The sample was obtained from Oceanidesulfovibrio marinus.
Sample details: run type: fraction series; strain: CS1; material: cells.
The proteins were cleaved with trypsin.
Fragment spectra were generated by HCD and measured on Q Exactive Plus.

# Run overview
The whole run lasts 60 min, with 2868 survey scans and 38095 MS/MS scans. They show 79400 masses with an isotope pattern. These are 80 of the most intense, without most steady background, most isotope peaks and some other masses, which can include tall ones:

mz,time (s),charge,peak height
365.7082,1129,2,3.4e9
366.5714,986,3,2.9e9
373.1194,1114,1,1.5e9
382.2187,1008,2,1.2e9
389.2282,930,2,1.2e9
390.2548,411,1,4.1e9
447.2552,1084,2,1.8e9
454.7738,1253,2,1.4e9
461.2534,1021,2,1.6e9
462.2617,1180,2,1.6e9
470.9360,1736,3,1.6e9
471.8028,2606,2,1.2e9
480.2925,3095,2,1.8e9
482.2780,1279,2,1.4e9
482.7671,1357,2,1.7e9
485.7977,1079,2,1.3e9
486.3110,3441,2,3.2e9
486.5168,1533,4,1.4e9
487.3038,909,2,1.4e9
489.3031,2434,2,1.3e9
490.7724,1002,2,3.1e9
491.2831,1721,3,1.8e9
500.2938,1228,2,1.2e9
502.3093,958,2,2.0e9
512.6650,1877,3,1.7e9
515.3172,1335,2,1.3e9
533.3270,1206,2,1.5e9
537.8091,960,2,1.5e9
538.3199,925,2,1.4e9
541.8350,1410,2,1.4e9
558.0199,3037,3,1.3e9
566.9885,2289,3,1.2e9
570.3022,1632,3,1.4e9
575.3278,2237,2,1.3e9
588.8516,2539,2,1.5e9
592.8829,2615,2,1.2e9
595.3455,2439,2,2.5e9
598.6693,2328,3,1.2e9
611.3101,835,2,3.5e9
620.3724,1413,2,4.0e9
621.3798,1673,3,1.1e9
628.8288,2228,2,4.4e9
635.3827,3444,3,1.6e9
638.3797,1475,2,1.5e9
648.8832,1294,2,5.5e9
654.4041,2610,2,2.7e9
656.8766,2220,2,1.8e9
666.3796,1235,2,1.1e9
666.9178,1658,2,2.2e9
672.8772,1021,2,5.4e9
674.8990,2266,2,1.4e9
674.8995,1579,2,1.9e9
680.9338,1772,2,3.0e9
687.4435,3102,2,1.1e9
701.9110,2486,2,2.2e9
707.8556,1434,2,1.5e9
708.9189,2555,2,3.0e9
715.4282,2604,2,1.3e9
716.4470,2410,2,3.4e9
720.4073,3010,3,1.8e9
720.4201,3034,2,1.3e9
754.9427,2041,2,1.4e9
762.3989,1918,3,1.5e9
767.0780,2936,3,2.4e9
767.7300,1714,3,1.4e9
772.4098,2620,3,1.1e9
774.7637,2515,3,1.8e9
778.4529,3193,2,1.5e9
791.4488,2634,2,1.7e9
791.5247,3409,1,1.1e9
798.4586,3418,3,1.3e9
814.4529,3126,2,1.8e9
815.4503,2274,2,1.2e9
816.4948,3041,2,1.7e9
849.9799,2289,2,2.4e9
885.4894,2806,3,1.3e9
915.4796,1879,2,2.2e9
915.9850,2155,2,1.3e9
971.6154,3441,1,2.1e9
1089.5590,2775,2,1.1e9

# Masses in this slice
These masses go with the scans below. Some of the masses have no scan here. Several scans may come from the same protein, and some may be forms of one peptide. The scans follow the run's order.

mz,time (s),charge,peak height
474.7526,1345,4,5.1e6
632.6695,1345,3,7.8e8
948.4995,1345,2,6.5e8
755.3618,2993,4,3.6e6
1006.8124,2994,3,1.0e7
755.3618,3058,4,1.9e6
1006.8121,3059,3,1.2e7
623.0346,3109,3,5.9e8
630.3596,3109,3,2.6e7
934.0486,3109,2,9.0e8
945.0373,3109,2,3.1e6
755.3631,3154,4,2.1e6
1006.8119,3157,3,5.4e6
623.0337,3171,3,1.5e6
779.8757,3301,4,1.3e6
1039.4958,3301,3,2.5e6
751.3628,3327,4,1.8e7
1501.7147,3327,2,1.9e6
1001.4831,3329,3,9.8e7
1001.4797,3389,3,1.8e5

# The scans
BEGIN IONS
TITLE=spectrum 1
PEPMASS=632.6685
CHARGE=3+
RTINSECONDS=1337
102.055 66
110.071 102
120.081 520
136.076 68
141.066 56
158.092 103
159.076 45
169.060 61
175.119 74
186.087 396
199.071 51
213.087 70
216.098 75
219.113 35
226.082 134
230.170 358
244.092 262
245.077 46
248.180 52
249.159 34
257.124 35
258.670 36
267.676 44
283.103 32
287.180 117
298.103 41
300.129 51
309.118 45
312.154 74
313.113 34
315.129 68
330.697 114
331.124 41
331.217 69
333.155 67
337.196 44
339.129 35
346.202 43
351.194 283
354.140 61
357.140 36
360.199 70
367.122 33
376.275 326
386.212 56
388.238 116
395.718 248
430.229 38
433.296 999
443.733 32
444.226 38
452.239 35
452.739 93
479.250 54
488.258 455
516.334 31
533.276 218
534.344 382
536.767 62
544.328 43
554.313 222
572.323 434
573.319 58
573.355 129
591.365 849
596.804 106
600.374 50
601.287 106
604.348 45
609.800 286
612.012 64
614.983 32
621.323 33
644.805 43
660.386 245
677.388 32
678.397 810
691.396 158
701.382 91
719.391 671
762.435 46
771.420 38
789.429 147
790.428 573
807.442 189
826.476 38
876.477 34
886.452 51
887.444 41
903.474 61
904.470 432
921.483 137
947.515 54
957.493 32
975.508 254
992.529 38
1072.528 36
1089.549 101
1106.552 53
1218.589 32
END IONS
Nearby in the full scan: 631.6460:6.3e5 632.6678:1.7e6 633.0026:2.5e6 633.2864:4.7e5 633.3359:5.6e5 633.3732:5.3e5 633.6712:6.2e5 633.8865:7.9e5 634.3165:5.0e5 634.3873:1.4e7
Sequence: (+229.16)-TGPSFANANESGTGK(+229.16) [almost certain, 99%]
Annotation:
mz,ion
102.06,Imm-E
120.08,Imm-F
141.07,internal GT-H2O
158.09,internal AN-CO
159.08,internal GT
186.09,internal AN
216.10,internal GTG
219.11,internal FA
226.08,internal NE-H2O
230.17,tag ion
244.09,internal NE
257.12,internal ANA
258.67,y3-H2O 2+
267.68,y3 2+
287.18,y4-H2O 2+
300.13,internal NAN
313.11,internal NES-H2O
315.13,internal ANE
330.70,y5-H2O 2+
331.12,internal NES
331.22,b1
333.16,internal FAN
376.28,y1
388.24,b2
433.30,y2
452.24,y7-H2O 2+
516.33,y3-H2O
534.34,y3
544.33,a4
554.31,b4-H2O
572.32,b4
573.36,y4-H2O
591.37,y4
660.39,y5-H2O
678.40,y5
691.40,a5
701.38,b5-H2O
719.39,b5
762.44,a6
789.43,y6-H2O
790.43,b6
807.44,y6
876.48,a7
886.45,b7-H2O
887.44,b7-NH3
903.47,y7-H2O
904.47,b7
921.48,y7
947.52,a8
957.49,b8-H2O
975.51,b8
1072.53,b9-NH3
1089.55,b9
1106.55,y9
1218.59,b10

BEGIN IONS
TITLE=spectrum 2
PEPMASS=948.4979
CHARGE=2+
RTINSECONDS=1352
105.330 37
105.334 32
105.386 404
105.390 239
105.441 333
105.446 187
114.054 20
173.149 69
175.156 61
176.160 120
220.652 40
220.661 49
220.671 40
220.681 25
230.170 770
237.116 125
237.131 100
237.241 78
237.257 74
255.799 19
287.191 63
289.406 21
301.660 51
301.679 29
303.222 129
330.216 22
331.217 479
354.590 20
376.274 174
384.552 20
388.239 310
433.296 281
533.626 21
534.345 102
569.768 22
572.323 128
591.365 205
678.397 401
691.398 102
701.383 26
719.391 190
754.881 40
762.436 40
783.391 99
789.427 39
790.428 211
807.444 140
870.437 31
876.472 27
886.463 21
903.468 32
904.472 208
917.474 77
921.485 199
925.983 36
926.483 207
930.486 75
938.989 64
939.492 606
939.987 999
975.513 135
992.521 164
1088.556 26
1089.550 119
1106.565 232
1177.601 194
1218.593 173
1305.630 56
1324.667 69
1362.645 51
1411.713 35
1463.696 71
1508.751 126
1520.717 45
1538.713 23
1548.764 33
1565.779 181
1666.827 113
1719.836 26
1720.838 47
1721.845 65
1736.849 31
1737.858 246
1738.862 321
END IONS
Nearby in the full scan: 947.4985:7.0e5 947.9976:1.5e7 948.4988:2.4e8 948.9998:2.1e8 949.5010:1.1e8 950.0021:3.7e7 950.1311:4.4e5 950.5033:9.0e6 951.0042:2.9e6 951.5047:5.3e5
The same neutral mass as scan 1, in a different charge state and at about the same time. Recurring here: scan 1's y1, y2, y3, y4, y5, y6, y7 and y9.
Sequence: (+229.16)-TGPSFANANESGTGK(+229.16) [almost certain, 99%]
Annotation:
mz,ion
230.17,tag ion
303.22,a1
331.22,b1
376.27,y1
388.24,b2
433.30,y2
534.35,y3
572.32,b4
591.37,y4
678.40,y5
691.40,a5
701.38,b5-H2O
719.39,b5
754.88,y13 2+
762.44,a6
783.39,y14 2+
789.43,y6-H2O
790.43,b6
807.44,y6
876.47,a7
886.46,b7-H2O
903.47,y7-H2O
904.47,b7
921.49,y7
939.49,parent-H2O 2+
939.99,parent-NH3 2+
975.51,b8
992.52,y8
1088.56,y9-H2O
1089.55,b9
1106.57,y9
1177.60,y10
1218.59,b10
1305.63,b11
1324.67,y11
1362.65,b12
1411.71,y12
1463.70,b13
1508.75,y13
1520.72,b14
1565.78,y14

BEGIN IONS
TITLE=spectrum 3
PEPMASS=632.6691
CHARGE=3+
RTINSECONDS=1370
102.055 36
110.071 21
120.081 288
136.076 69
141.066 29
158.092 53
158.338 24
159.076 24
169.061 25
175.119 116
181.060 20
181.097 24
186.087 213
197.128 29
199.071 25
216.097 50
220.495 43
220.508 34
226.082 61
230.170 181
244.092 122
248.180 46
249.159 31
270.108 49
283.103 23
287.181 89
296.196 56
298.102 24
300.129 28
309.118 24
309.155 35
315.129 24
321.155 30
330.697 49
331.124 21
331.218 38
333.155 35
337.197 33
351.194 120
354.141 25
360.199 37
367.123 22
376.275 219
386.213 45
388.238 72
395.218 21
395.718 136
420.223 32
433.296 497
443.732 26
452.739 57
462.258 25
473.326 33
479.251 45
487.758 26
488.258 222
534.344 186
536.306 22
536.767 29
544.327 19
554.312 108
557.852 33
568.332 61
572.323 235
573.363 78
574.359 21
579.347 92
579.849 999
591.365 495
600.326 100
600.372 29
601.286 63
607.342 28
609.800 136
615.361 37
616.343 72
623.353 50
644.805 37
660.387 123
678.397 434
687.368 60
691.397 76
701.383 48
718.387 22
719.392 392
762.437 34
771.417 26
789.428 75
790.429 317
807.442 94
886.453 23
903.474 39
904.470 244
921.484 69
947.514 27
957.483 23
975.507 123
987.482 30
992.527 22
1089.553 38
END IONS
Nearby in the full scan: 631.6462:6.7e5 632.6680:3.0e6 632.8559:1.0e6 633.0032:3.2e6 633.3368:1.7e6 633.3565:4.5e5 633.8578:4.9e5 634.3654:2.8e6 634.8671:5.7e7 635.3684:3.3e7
Same precursor as scan 1. Shared peaks include scan 1's b9, y1, y2, y3, y4, y5, y6 and y7.
Sequence: (+229.16)-TGPSFANANESGTGK(+229.16) [almost certain, 99%]
Annotation:
mz,ion
102.06,Imm-E
120.08,Imm-F
141.07,internal GT-H2O
158.09,internal AN-CO
159.08,internal GT
186.09,internal AN
216.10,internal GTG
226.08,internal NE-H2O
230.17,tag ion
244.09,internal NE
287.18,y4-H2O 2+
300.13,internal NAN
315.13,internal ANE
330.70,y5-H2O 2+
331.12,internal NES
331.22,b1
333.16,internal FAN
376.28,y1
388.24,b2
395.22,y6-H2O 2+
433.30,y2
487.76,y8-H2O 2+
534.34,y3
544.33,a4
554.31,b4-H2O
572.32,b4
591.37,y4
660.39,y5-H2O
678.40,y5
691.40,a5
701.38,b5-H2O
719.39,b5
762.44,a6
789.43,y6-H2O
790.43,b6
807.44,y6
886.45,b7-H2O
903.47,y7-H2O
904.47,b7
921.48,y7
947.51,a8
975.51,b8
992.53,y8
1089.55,b9

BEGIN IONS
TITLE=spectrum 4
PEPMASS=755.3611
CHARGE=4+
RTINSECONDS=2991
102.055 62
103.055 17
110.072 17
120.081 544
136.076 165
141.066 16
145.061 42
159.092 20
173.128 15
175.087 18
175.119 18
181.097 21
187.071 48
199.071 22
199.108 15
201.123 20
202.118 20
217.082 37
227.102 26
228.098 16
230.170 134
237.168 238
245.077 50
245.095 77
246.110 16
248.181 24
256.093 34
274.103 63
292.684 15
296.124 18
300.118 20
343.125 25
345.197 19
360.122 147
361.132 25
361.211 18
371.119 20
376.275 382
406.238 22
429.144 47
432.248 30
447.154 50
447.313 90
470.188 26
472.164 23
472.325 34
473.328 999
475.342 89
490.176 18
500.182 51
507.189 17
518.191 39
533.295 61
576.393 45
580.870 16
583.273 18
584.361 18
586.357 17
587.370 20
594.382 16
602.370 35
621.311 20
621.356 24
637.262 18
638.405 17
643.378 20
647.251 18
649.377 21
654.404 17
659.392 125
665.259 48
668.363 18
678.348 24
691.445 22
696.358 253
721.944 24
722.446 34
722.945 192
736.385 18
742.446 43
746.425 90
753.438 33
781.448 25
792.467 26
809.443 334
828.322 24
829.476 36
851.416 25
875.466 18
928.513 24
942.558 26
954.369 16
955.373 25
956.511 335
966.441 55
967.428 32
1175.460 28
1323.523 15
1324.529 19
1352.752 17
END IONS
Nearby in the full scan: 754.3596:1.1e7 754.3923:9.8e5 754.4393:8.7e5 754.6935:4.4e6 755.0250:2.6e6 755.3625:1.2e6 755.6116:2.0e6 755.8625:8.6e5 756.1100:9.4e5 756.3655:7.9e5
Sequence: (+229.16)-MATYIFPM(+15.99)DSAFYSGTDESGEPK(+229.16) [almost certain, 98%]
Annotation:
mz,ion
102.06,Imm-E
120.08,Imm-F
136.08,Imm-Y
145.06,internal SG
187.07,internal GE
199.07,internal TD-H2O
199.11,internal EP-CO
217.08,internal TD
227.10,internal EP
228.10,internal SGT-H2O
230.17,tag ion
237.17,y2 2+
245.08,internal DE
245.10,internal PM(+15.99)
246.11,internal SGT
256.09,internal DSA-H2O
274.10,internal DSA
292.68,y3-H2O 2+
360.12,internal PM(+15.99)D
361.21,b1
376.28,y1
432.25,b2
447.15,internal PM(+15.99)DS
473.33,y2
507.19,internal FPM(+15.99)D
518.19,internal PM(+15.99)DSA
533.30,b3
584.36,y3-H2O
602.37,y3
659.39,y4
665.26,internal PM(+15.99)DSAF
668.36,a4
678.35,b4-H2O
696.36,b4
746.43,y5
781.45,a5
809.44,b5
875.47,y6
928.51,a6
956.51,b6

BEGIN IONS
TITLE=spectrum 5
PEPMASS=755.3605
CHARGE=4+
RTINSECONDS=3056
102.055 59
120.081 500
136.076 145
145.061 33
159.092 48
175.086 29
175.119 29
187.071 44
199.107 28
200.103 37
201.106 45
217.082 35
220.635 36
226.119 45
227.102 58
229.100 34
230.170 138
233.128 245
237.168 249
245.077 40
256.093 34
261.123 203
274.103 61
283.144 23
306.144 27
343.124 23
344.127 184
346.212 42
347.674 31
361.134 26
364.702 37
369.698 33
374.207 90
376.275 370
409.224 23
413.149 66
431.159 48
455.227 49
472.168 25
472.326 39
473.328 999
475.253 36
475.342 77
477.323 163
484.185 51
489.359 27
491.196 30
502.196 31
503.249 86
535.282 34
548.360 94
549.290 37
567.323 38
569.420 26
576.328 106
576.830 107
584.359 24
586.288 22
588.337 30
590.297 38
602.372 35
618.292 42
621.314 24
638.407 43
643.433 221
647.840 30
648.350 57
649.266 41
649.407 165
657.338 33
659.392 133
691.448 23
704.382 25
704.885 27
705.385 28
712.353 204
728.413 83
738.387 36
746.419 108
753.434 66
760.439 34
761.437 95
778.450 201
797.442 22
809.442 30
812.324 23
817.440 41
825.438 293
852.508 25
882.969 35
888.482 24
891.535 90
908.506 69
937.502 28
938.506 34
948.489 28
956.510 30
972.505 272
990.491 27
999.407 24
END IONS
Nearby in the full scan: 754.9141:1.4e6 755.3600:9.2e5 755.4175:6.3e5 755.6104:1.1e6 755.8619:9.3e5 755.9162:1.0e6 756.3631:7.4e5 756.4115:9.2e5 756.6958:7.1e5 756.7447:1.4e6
The same precursor as scan 4. A modification may sit on another residue here, which would move the fragments between the two sites. Shared peaks include scan 4's y1, y2, y2 2+, y3, y4 and y5.
Sequence: (+229.16)-M(+15.99)ATYIFPMDSAFYSGTDESGEPK(+229.16) [almost certain, 99%]
Annotation:
mz,ion
102.06,Imm-E
120.08,Imm-F
136.08,Imm-Y
145.06,internal SG
187.07,internal GE
199.11,internal EP-CO
201.11,internal PM-CO
217.08,internal TD
227.10,internal EP
229.10,internal PM
230.17,tag ion
237.17,y2 2+
245.08,internal DE
256.09,internal DSA-H2O
274.10,internal DSA
306.14,internal SAF
344.13,internal PMD
361.13,internal SGTD
376.28,y1
431.16,internal PMDS
473.33,y2
491.20,internal FPMD
502.20,internal PMDSA
549.29,b3
584.36,y3-H2O
602.37,y3
618.29,y20 4+
648.35,b4-CH4SO
649.27,internal PMDSAF
659.39,y4
712.35,b4
728.41,y5-H2O
746.42,y5
761.44,b5-CH4SO
797.44,a5
825.44,b5
908.51,b6-CH4SO
972.51,b6
990.49,y7

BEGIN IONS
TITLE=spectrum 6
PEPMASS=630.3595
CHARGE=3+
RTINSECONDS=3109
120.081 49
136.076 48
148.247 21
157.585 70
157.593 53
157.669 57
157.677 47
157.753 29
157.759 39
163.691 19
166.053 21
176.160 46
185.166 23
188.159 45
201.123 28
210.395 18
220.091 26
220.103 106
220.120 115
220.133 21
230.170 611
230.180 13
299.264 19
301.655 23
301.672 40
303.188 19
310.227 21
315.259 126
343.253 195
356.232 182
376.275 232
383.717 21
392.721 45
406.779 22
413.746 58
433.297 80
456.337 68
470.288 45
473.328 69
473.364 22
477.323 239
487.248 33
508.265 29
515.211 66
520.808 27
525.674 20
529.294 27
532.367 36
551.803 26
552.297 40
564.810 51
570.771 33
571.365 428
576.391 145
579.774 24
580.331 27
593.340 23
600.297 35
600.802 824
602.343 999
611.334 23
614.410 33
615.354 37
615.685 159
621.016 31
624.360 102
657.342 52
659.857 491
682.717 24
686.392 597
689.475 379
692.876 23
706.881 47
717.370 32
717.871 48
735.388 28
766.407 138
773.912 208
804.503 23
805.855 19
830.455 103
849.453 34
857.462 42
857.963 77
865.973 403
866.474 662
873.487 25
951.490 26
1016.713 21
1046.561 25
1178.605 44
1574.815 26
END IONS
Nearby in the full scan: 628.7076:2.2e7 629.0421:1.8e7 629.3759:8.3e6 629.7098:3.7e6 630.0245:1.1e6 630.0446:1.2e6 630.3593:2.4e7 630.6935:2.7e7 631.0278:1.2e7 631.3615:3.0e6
Sequence: (+229.16)-IIDDYTIDIVTK(+229.16) with a sodium ion in place of a proton (+21.982 Da); the site is not settled [highly likely, 90%]
Annotation:
mz,ion
136.08,Imm-Y
201.12,internal VT
230.17,tag ion
315.26,a1
343.25,b1
376.28,y1
413.75,y5 2+
456.34,b2
470.29,y6 2+
477.32,y2
515.21,internal YTID(+21.98)
520.81,y7 2+
571.37,b3
576.39,y3
593.34,y8-H2O 2+
602.34,y8 2+
624.36,parent-H2O 3+
659.86,y9 2+
686.39,b4
689.48,y4
717.37,y10 2+
717.87,y10 2+ isotope
773.91,y11 2+
849.45,b5

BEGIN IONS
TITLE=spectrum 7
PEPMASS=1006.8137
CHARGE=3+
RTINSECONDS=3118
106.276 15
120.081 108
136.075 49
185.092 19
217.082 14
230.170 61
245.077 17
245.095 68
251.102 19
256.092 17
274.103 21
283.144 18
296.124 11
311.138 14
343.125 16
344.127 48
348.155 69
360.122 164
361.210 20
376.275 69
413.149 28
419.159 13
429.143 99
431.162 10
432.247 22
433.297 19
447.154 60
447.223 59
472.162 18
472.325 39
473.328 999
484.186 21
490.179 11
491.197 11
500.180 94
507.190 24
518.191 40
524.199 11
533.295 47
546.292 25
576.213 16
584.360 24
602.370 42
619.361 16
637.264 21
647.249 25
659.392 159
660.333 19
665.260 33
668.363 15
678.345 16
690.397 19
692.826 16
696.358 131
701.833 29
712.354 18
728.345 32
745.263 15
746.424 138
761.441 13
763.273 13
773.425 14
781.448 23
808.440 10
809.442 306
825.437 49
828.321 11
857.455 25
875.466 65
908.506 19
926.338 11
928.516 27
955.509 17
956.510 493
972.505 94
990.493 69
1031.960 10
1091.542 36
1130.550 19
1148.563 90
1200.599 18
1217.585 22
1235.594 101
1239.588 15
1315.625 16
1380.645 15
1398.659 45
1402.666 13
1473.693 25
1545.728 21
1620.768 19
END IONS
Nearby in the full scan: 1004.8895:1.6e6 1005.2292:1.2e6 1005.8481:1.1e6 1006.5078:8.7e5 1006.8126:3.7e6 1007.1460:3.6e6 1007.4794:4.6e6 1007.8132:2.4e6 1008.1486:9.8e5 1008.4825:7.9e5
The same neutral mass as scan 4, at another charge, but 2 min later. Shared peaks include scan 4's b5, b6, y1, y2, y3, y4, y5 and y6.
Sequence: (+229.16)-MATYIFPM(+15.99)DSAFYSGTDESGEPK(+229.16) [almost certain, 98%]
Annotation:
mz,ion
120.08,Imm-F
136.08,Imm-Y
217.08,internal TD
230.17,tag ion
245.08,internal DE
245.10,internal PM(+15.99)
251.10,internal YS
256.09,internal DSA-H2O
274.10,internal DSA
283.14,internal FY-CO
311.14,internal FY
360.12,internal PM(+15.99)D
361.21,b1
376.28,y1
432.25,b2
447.15,internal PM(+15.99)DS
473.33,y2
507.19,internal FPM(+15.99)D
518.19,internal PM(+15.99)DSA
533.30,b3
584.36,y3-H2O
602.37,y3
659.39,y4
665.26,internal PM(+15.99)DSAF
668.36,a4
678.35,b4-H2O
696.36,b4
746.42,y5
781.45,a5
809.44,b5
857.46,y6-H2O
875.47,y6
928.52,a6
956.51,b6
990.49,y7
1031.96,y17 2+
1091.54,y8
1130.55,y9-H2O
1148.56,y9
1200.60,b8
1217.59,y10-H2O
1235.59,y10
1315.63,b9
1380.65,y11-H2O
1398.66,y11
1402.67,b10
1473.69,b11
1545.73,y12
1620.77,b12

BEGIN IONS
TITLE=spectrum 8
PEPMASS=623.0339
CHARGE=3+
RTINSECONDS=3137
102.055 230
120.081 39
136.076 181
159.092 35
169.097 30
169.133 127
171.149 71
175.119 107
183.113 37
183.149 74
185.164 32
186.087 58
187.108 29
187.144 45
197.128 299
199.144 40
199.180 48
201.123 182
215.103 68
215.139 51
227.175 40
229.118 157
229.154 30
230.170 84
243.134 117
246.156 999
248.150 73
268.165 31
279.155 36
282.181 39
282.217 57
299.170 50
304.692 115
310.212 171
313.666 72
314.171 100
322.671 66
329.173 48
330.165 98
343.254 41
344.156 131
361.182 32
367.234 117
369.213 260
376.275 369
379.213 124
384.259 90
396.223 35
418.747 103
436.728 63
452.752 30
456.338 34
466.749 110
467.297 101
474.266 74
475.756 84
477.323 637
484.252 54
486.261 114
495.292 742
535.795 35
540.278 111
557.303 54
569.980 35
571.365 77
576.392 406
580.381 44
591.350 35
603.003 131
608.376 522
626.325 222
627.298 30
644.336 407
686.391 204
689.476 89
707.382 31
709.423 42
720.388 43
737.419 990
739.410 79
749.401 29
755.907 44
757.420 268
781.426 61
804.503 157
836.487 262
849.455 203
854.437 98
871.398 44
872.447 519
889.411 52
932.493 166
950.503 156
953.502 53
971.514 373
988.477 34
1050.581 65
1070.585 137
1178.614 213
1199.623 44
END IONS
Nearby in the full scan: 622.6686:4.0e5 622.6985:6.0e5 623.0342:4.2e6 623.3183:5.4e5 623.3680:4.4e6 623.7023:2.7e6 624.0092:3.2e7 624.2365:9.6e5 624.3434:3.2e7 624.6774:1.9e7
Compared with scan 6, this peptide measures about 21.98 Da lighter. The peaks in common include that scan's b2, b3, b4, b5, y1, y2, y3 and y4. Shifted by that mass, divided by the ion's charge: that scan's y8 2+ to 591.35.
Sequence: (+229.16)-IIDDYTIDIVTK(+229.16) [almost certain, 99%]
Annotation:
mz,ion
136.08,Imm-Y
230.17,tag ion
330.17,internal TID
343.25,b1
376.28,y1
456.34,b2
477.32,y2
571.37,b3
576.39,y3
591.35,y8 2+
686.39,b4
689.48,y4
804.50,y5
849.46,b5
932.49,b6-H2O
950.50,b6
1178.61,b8

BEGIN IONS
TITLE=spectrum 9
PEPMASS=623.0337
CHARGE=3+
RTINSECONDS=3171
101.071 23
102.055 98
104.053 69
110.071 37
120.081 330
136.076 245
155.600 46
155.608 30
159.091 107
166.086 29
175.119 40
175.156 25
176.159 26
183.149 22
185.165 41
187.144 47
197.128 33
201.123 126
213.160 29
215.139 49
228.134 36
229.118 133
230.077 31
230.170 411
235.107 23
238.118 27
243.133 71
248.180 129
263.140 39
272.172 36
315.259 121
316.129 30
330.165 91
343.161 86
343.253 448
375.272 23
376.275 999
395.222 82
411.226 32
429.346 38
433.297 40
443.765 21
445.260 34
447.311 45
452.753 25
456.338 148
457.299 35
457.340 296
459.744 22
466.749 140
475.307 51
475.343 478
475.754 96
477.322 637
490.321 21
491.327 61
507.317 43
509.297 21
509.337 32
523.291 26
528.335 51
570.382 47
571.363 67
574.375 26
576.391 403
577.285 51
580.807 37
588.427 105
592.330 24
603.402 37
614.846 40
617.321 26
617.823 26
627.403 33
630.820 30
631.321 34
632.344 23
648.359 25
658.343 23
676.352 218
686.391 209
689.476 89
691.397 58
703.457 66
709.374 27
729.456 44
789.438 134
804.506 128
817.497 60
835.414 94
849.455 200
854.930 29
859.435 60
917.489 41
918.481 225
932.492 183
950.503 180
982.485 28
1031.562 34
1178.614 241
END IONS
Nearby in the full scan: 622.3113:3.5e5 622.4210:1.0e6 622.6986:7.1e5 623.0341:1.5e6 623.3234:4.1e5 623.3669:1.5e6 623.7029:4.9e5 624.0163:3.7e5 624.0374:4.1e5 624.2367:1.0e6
The same precursor as scan 8. Shared peaks include scan 8's b5, b6, b8, y1, y2, y3, y4 and y5.
Sequence: (+229.16)-IIDDYTIDIVTK(+229.16) [almost certain, 99%]
Annotation:
mz,ion
136.08,Imm-Y
185.17,internal IV-CO
187.14,internal TI-CO
197.13,internal TI-H2O
201.12,internal VT
213.16,internal IV
215.14,internal TI
229.12,internal ID
230.17,tag ion
315.26,a1
330.17,internal TID
343.25,b1
376.28,y1
456.34,b2
477.32,y2
571.36,b3
576.39,y3
686.39,b4
689.48,y4
804.51,y5
849.46,b5
932.49,b6-H2O
950.50,b6
1178.61,b8

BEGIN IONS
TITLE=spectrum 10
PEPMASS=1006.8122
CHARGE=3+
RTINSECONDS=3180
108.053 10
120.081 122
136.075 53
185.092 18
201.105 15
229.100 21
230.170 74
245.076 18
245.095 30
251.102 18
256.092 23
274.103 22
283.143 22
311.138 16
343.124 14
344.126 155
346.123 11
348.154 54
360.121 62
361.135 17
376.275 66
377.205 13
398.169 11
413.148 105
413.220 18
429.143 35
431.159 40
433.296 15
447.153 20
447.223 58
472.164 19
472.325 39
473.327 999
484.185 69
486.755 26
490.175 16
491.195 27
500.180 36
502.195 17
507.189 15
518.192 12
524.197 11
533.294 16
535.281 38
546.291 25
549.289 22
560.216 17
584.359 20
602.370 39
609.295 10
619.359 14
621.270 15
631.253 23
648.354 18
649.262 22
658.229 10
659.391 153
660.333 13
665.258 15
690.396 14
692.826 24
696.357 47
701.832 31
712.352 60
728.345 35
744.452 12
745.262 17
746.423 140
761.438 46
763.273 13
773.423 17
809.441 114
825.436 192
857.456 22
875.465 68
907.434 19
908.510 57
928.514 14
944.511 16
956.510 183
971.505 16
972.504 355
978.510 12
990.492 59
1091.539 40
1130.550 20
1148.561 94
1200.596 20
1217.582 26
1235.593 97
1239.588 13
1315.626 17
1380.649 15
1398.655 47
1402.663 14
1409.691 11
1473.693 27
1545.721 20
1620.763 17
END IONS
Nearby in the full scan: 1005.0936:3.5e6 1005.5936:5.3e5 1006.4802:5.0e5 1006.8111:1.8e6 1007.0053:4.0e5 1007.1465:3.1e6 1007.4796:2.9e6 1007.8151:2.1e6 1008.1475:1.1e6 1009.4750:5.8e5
The same neutral mass as scan 4, at another charge, but 3 min later. A modification may sit on another residue here, which would move the fragments between the two sites. Recurring here: scan 4's y1, y2, y3, y4, y5 and y6.
Sequence: (+229.16)-M(+15.99)ATYIFPMDSAFYSGTDESGEPK(+229.16) [almost certain, 99%]
Annotation:
mz,ion
120.08,Imm-F
136.08,Imm-Y
201.11,internal PM-CO
229.10,internal PM
230.17,tag ion
245.08,internal DE
251.10,internal YS
256.09,internal DSA-H2O
274.10,internal DSA
283.14,internal FY-CO
311.14,internal FY
344.13,internal PMD
346.12,internal TDE
361.14,internal SGTD
376.28,y1
377.21,b1
398.17,internal FYS
431.16,internal PMDS
473.33,y2
491.20,internal FPMD
502.20,internal PMDSA
549.29,b3
584.36,y3-H2O
602.37,y3
609.30,y10-H2O 2+
648.35,b4-CH4SO
649.26,internal PMDSAF
659.39,y4
712.35,b4
746.42,y5
761.44,b5-CH4SO
825.44,b5
857.46,y6-H2O
875.47,y6
908.51,b6-CH4SO
944.51,a6
972.50,b6
990.49,y7
1091.54,y8
1130.55,y9-H2O
1148.56,y9
1200.60,b8
1217.58,y10-H2O
1235.59,y10
1315.63,b9
1380.65,y11-H2O
1398.66,y11
1402.66,b10
1409.69,b11-CH4SO
1473.69,b11
1545.72,y12
1620.76,b12

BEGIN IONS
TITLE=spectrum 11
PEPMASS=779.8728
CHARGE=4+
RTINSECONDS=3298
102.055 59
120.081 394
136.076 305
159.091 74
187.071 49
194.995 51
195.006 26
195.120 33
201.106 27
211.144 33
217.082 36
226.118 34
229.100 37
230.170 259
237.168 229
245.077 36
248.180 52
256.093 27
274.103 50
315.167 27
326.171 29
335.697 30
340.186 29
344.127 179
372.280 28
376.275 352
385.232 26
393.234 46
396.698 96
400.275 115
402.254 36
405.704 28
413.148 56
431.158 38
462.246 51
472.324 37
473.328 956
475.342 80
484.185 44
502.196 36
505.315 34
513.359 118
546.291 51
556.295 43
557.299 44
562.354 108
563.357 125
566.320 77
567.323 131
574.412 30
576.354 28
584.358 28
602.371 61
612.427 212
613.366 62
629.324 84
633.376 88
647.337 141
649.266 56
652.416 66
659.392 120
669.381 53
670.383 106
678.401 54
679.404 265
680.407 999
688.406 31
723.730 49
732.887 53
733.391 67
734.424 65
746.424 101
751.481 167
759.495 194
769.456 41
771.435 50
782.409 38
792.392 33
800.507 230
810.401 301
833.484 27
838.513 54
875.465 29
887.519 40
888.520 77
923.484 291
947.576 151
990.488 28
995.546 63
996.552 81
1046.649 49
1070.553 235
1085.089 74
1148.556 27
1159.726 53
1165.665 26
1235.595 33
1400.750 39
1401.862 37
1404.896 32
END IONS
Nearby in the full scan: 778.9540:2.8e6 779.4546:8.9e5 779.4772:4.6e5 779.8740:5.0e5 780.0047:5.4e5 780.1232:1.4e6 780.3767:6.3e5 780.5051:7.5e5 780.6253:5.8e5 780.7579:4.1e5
Compared with scan 7, this peptide measures about 98.04 Da heavier. Recurring here: scan 7's y2, y3, y4, y5, y6, y7, y9 and y10.
Sequence: (+229.16)-NMATYIFPMDSAFYSGTDESGEPK(+229.16) [almost certain, 99%]
Annotation:
mz,ion
102.06,Imm-E
120.08,Imm-F
136.08,Imm-Y
230.17,tag ion
237.17,y2 2+
256.09,internal DSA-H2O
274.10,internal DSA
344.13,internal PMD
376.28,y1
431.16,internal PMDS
473.33,y2
502.20,internal PMDSA
546.29,b3
584.36,y3-H2O
602.37,y3
629.32,b4-H2O
647.34,b4
649.27,internal PMDSAF
659.39,y4
746.42,y5
782.41,a5
792.39,b5-H2O
810.40,b5
875.47,y6
923.48,b6
990.49,y7
1070.55,b7
1148.56,y9
1235.60,y10

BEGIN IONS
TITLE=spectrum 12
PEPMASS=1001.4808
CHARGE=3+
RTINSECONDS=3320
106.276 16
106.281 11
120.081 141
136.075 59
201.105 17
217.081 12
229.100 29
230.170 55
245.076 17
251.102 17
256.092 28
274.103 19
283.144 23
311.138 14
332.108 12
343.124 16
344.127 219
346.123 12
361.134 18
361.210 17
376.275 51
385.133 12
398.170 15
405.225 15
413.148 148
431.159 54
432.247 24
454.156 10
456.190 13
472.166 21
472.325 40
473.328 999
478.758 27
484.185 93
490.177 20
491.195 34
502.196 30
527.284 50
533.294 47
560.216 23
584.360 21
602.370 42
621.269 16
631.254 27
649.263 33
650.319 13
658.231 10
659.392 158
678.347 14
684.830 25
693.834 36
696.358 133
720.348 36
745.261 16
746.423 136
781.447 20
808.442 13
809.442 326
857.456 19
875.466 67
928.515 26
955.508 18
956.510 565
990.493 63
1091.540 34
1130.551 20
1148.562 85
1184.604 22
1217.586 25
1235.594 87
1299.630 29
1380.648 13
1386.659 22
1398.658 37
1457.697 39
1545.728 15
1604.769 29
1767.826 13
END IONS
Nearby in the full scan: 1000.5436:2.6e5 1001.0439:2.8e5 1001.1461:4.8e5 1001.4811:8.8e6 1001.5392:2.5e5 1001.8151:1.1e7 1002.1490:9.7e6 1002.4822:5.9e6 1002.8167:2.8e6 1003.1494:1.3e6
Relative to scan 5, this peptide measures about 15.99 Da lighter. Shared peaks include scan 5's y1, y2, y3, y4, y5 and y7. Moved by the same mass: scan 5's b3 to 533.29, b4 to 696.36, b5 to 809.44, b6 to 956.51.
Sequence: (+229.16)-MATYIFPMDSAFYSGTDESGEPK(+229.16) [almost certain, 99%]
Annotation:
mz,ion
120.08,Imm-F
136.08,Imm-Y
201.11,internal PM-CO
217.08,internal TD
229.10,internal PM
230.17,tag ion
245.08,internal DE
251.10,internal YS
256.09,internal DSA-H2O
274.10,internal DSA
283.14,internal FY-CO
311.14,internal FY
332.11,internal DES
344.13,internal PMD
346.12,internal TDE
361.13,internal SGTD
361.21,b1
376.28,y1
398.17,internal FYS
431.16,internal PMDS
432.25,b2
473.33,y2
491.20,internal FPMD
502.20,internal PMDSA
533.29,b3
584.36,y3-H2O
602.37,y3
649.26,internal PMDSAF
659.39,y4
678.35,b4-H2O
696.36,b4
746.42,y5
781.45,a5
809.44,b5
857.46,y6-H2O
875.47,y6
928.52,a6
956.51,b6
990.49,y7
1091.54,y8
1130.55,y9-H2O
1148.56,y9
1184.60,b8
1217.59,y10-H2O
1235.59,y10
1299.63,b9
1380.65,y11-H2O
1386.66,b10
1398.66,y11
1457.70,b11
1545.73,y12
1604.77,b12
1767.83,b13

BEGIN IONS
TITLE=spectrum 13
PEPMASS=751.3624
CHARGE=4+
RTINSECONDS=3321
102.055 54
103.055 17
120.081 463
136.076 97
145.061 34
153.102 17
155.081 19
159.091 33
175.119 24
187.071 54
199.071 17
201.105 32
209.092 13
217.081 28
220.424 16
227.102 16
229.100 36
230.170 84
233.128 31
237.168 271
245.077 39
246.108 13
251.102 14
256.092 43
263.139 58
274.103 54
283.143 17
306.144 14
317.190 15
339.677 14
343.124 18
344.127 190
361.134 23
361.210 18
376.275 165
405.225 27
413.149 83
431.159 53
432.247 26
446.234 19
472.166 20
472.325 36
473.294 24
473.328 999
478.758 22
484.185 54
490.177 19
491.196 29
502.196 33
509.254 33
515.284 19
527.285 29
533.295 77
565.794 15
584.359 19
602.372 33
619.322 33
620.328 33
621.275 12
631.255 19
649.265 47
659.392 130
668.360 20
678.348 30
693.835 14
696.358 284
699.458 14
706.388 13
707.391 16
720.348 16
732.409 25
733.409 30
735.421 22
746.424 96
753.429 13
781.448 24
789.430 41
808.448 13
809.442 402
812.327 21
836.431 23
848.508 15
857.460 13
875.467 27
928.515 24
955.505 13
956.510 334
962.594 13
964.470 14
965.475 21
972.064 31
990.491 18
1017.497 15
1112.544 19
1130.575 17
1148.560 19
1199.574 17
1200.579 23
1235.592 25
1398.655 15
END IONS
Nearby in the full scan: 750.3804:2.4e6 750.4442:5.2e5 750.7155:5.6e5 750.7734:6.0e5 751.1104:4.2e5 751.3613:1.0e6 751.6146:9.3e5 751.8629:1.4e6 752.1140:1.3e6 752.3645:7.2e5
Same neutral mass as scan 12, at another charge and at about the same time. The peaks in common include scan 12's y3, y4, y5, y6, y7, y9, y10 and y11.
Sequence: (+229.16)-MATYIFPMDSAFYSGTDESGEPK(+229.16) [almost certain, 99%]
Annotation:
mz,ion
102.06,Imm-E
120.08,Imm-F
136.08,Imm-Y
145.06,internal SG
187.07,internal GE
199.07,internal TD-H2O
201.11,internal PM-CO
209.09,internal EP-H2O
217.08,internal TD
227.10,internal EP
229.10,internal PM
230.17,tag ion
237.17,y2 2+
245.08,internal DE
246.11,internal SGT
251.10,internal YS
256.09,internal DSA-H2O
274.10,internal DSA
306.14,internal SAF
344.13,internal PMD
361.13,internal SGTD
361.21,b1
376.28,y1
431.16,internal PMDS
432.25,b2
473.33,y2
491.20,internal FPMD
502.20,internal PMDSA
515.28,b3-H2O
533.30,b3
584.36,y3-H2O
602.37,y3
649.27,internal PMDSAF
659.39,y4
668.36,a4
678.35,b4-H2O
696.36,b4
746.42,y5
781.45,a5
809.44,b5
857.46,y6-H2O
875.47,y6
928.52,a6
956.51,b6
990.49,y7
1148.56,y9
1235.59,y10
1398.66,y11

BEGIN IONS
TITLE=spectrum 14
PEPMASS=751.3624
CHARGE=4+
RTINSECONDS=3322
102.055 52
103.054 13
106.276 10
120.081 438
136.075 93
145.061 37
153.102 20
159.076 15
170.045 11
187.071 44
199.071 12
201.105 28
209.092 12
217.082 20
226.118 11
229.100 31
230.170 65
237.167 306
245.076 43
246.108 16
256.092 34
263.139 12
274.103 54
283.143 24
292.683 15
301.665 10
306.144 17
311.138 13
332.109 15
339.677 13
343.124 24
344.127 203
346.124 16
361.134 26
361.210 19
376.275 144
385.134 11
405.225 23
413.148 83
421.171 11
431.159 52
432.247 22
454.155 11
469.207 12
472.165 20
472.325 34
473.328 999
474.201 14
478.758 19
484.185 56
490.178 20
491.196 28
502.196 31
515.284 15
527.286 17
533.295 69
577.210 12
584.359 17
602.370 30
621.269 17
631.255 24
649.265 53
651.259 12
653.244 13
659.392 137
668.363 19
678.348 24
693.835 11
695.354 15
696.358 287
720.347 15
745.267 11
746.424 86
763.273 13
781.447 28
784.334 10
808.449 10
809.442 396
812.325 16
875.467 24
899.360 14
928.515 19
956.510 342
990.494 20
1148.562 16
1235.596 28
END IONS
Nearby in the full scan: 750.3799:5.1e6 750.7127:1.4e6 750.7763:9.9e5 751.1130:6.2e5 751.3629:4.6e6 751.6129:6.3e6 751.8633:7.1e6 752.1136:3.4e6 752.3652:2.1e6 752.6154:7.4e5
The same precursor as scan 13 and at about the same time. The peaks in common include scan 13's y2 2+, y3, y4, y5, y6, y7, y9 and y10.
Sequence: (+229.16)-MATYIFPMDSAFYSGTDESGEPK(+229.16) [almost certain, 99%]
Annotation:
mz,ion
102.06,Imm-E
120.08,Imm-F
136.08,Imm-Y
145.06,internal SG
159.08,internal SA
187.07,internal GE
199.07,internal TD-H2O
201.11,internal PM-CO
217.08,internal TD
229.10,internal PM
230.17,tag ion
237.17,y2 2+
245.08,internal DE
246.11,internal SGT
256.09,internal DSA-H2O
274.10,internal DSA
283.14,internal FY-CO
292.68,y3-H2O 2+
306.14,internal SAF
311.14,internal FY
332.11,internal DES
344.13,internal PMD
346.12,internal TDE
361.13,internal SGTD
361.21,b1
376.28,y1
421.17,internal DSAF
431.16,internal PMDS
432.25,b2
469.21,internal SAFY
473.33,y2
491.20,internal FPMD
502.20,internal PMDSA
515.28,b3-H2O
533.30,b3
584.36,y3-H2O
602.37,y3
649.27,internal PMDSAF
659.39,y4
668.36,a4
678.35,b4-H2O
696.36,b4
746.42,y5
781.45,a5
809.44,b5
875.47,y6
928.52,a6
956.51,b6
990.49,y7
1148.56,y9
1235.60,y10

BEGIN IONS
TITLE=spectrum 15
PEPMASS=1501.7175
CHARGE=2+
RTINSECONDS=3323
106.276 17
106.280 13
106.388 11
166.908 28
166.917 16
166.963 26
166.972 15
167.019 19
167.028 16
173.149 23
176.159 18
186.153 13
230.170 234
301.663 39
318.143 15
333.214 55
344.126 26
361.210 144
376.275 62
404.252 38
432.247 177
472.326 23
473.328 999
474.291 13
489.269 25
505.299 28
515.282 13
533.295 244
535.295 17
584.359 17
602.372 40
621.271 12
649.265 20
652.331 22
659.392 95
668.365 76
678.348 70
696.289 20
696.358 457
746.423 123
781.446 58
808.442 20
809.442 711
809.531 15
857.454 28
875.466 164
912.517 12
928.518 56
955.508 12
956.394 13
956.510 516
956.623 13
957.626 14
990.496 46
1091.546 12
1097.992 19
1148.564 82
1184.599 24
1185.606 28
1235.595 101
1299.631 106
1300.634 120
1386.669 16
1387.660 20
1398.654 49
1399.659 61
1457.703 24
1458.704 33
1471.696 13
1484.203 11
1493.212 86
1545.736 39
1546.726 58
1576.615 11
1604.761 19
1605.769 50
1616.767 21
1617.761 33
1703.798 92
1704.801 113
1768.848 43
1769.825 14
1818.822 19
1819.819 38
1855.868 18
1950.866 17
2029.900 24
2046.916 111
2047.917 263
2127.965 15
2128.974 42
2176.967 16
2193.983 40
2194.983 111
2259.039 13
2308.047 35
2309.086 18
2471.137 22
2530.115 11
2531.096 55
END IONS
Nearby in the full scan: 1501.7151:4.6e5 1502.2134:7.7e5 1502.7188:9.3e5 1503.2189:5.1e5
Same neutral mass as scan 13, in a different charge state and at about the same time. Recurring here: scan 13's y3, y4, y5, y6, y7, y9, y10 and y11.
Sequence: (+229.16)-MATYIFPMDSAFYSGTDESGEPK(+229.16) [almost certain, 99%]
Annotation:
mz,ion
230.17,tag ion
333.21,a1
344.13,internal PMD
361.21,b1
376.28,y1
404.25,a2
432.25,b2
473.33,y2
505.30,a3
515.28,b3-H2O
533.30,b3
584.36,y3-H2O
602.37,y3
649.27,internal PMDSAF
659.39,y4
668.37,a4
678.35,b4-H2O
696.36,b4
746.42,y5
781.45,a5
809.44,b5
857.45,y6-H2O
875.47,y6
928.52,a6
956.51,b6
990.50,y7
1091.55,y8
1148.56,y9
1184.60,b8
1185.61,b8 isotope
1235.60,y10
1299.63,b9
1300.63,b9 isotope
1386.67,b10
1387.66,b10 isotope
1398.65,y11
1399.66,y11 isotope
1457.70,b11
1458.70,b11 isotope
1493.21,parent-NH3 2+
1545.74,y12
1604.76,b12
1616.77,y13
1617.76,y13 isotope
1703.80,y14
1704.80,y14 isotope
1818.82,y15
1819.82,y15 isotope
2029.90,y17-NH3
2046.92,y17
2047.92,y17 isotope
2127.97,b17
2176.97,y18-NH3
2193.98,y18
2530.12,b21

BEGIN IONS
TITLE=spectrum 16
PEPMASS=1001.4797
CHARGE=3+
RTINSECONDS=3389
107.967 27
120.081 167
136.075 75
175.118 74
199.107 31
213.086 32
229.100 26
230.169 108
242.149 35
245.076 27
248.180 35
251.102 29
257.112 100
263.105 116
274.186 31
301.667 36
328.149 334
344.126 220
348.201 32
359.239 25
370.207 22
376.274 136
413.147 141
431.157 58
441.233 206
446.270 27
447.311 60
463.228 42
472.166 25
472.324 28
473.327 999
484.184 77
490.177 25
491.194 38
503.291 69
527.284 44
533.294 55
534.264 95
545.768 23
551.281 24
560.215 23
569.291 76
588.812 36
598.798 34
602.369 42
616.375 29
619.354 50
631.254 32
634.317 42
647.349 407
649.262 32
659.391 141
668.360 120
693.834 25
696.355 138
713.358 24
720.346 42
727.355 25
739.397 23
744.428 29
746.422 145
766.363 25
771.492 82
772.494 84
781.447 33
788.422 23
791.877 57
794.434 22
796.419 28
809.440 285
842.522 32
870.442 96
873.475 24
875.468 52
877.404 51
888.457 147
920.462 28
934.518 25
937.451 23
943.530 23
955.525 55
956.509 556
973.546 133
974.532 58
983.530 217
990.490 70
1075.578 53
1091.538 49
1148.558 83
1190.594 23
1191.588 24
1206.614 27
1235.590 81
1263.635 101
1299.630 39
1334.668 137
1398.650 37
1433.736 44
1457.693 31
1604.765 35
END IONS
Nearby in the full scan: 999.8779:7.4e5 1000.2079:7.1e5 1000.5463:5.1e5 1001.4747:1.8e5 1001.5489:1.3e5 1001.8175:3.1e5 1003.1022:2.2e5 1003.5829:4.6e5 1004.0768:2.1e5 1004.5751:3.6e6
Same neutral mass as scan 15, in a different charge state. Shared peaks include scan 15's y4, y5, y6, y7, y8, y9, y10 and y11.
Sequence: (+229.16)-MATYIFPMDSAFYSGTDESGEPK(+229.16) [almost certain, 99%]
Annotation:
mz,ion
120.08,Imm-F
136.08,Imm-Y
230.17,tag ion
344.13,internal PMD
376.27,y1
431.16,internal PMDS
473.33,y2
491.19,internal FPMD
533.29,b3
602.37,y3
649.26,internal PMDSAF
659.39,y4
668.36,a4
696.36,b4
746.42,y5
781.45,a5
809.44,b5
875.47,y6
956.51,b6
990.49,y7
1091.54,y8
1148.56,y9
1235.59,y10
1299.63,b9
1398.65,y11
1457.69,b11
1604.77,b12

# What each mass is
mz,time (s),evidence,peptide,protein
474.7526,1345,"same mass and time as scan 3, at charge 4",(+229.16)-TGPSFANANESGTGK(+229.16),ABC transporter substrate-binding protein (A0A6P1ZEQ2)
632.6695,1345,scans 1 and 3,(+229.16)-TGPSFANANESGTGK(+229.16),ABC transporter substrate-binding protein (A0A6P1ZEQ2)
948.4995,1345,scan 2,(+229.16)-TGPSFANANESGTGK(+229.16),ABC transporter substrate-binding protein (A0A6P1ZEQ2)
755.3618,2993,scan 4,(+229.16)-MATYIFPM(+15.99)DSAFYSGTDESGEPK(+229.16),ABC transporter substrate-binding protein (A0A6P1ZEQ2)
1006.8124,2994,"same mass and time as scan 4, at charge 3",(+229.16)-MATYIFPM(+15.99)DSAFYSGTDESGEPK(+229.16),ABC transporter substrate-binding protein (A0A6P1ZEQ2)
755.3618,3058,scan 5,(+229.16)-M(+15.99)ATYIFPMDSAFYSGTDESGEPK(+229.16),ABC transporter substrate-binding protein (A0A6P1ZEQ2)
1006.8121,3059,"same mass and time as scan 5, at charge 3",(+229.16)-M(+15.99)ATYIFPMDSAFYSGTDESGEPK(+229.16),ABC transporter substrate-binding protein (A0A6P1ZEQ2)
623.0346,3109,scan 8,(+229.16)-IIDDYTIDIVTK(+229.16),ABC transporter substrate-binding protein (A0A6P1ZEQ2)
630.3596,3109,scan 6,(+229.16)-IIDDYTIDIVTK(+229.16) with a sodium ion in place of a proton (+21.982 Da); the site is not settled,ABC transporter substrate-binding protein (A0A6P1ZEQ2)
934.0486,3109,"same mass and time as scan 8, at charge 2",(+229.16)-IIDDYTIDIVTK(+229.16),ABC transporter substrate-binding protein (A0A6P1ZEQ2)
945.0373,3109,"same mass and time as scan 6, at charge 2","(+229.16)-IIDDYTIDIVTK(+229.16), carrying a sodium ion in place of a proton (+21.982 Da) at an undetermined site",ABC transporter substrate-binding protein (A0A6P1ZEQ2)
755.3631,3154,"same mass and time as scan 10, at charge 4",(+229.16)-M(+15.99)ATYIFPMDSAFYSGTDESGEPK(+229.16),ABC transporter substrate-binding protein (A0A6P1ZEQ2)
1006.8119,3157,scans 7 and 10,(+229.16)-M(+15.99)ATYIFPMDSAFYSGTDESGEPK(+229.16),ABC transporter substrate-binding protein (A0A6P1ZEQ2)
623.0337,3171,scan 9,(+229.16)-IIDDYTIDIVTK(+229.16),ABC transporter substrate-binding protein (A0A6P1ZEQ2)
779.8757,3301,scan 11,(+229.16)-NMATYIFPMDSAFYSGTDESGEPK(+229.16),ABC transporter substrate-binding protein (A0A6P1ZEQ2)
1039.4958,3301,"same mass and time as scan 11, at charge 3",(+229.16)-NMATYIFPMDSAFYSGTDESGEPK(+229.16),ABC transporter substrate-binding protein (A0A6P1ZEQ2)
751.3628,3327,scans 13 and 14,(+229.16)-MATYIFPMDSAFYSGTDESGEPK(+229.16),ABC transporter substrate-binding protein (A0A6P1ZEQ2)
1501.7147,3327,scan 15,(+229.16)-MATYIFPMDSAFYSGTDESGEPK(+229.16),ABC transporter substrate-binding protein (A0A6P1ZEQ2)
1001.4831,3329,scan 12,(+229.16)-MATYIFPMDSAFYSGTDESGEPK(+229.16),ABC transporter substrate-binding protein (A0A6P1ZEQ2)
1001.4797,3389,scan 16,(+229.16)-MATYIFPMDSAFYSGTDESGEPK(+229.16),ABC transporter substrate-binding protein (A0A6P1ZEQ2)

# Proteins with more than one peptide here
- Scans 1, 2, 3, 4, 5, 6, 7, 8, 9, 10, 11, 12, 13, 14, 15 and 16: 4 peptides of ABC transporter substrate-binding protein (DQK91_19555, A0A6P1ZEQ2). These scans cover residues 128-139, 147-170 and 176-190 of its 516 residues.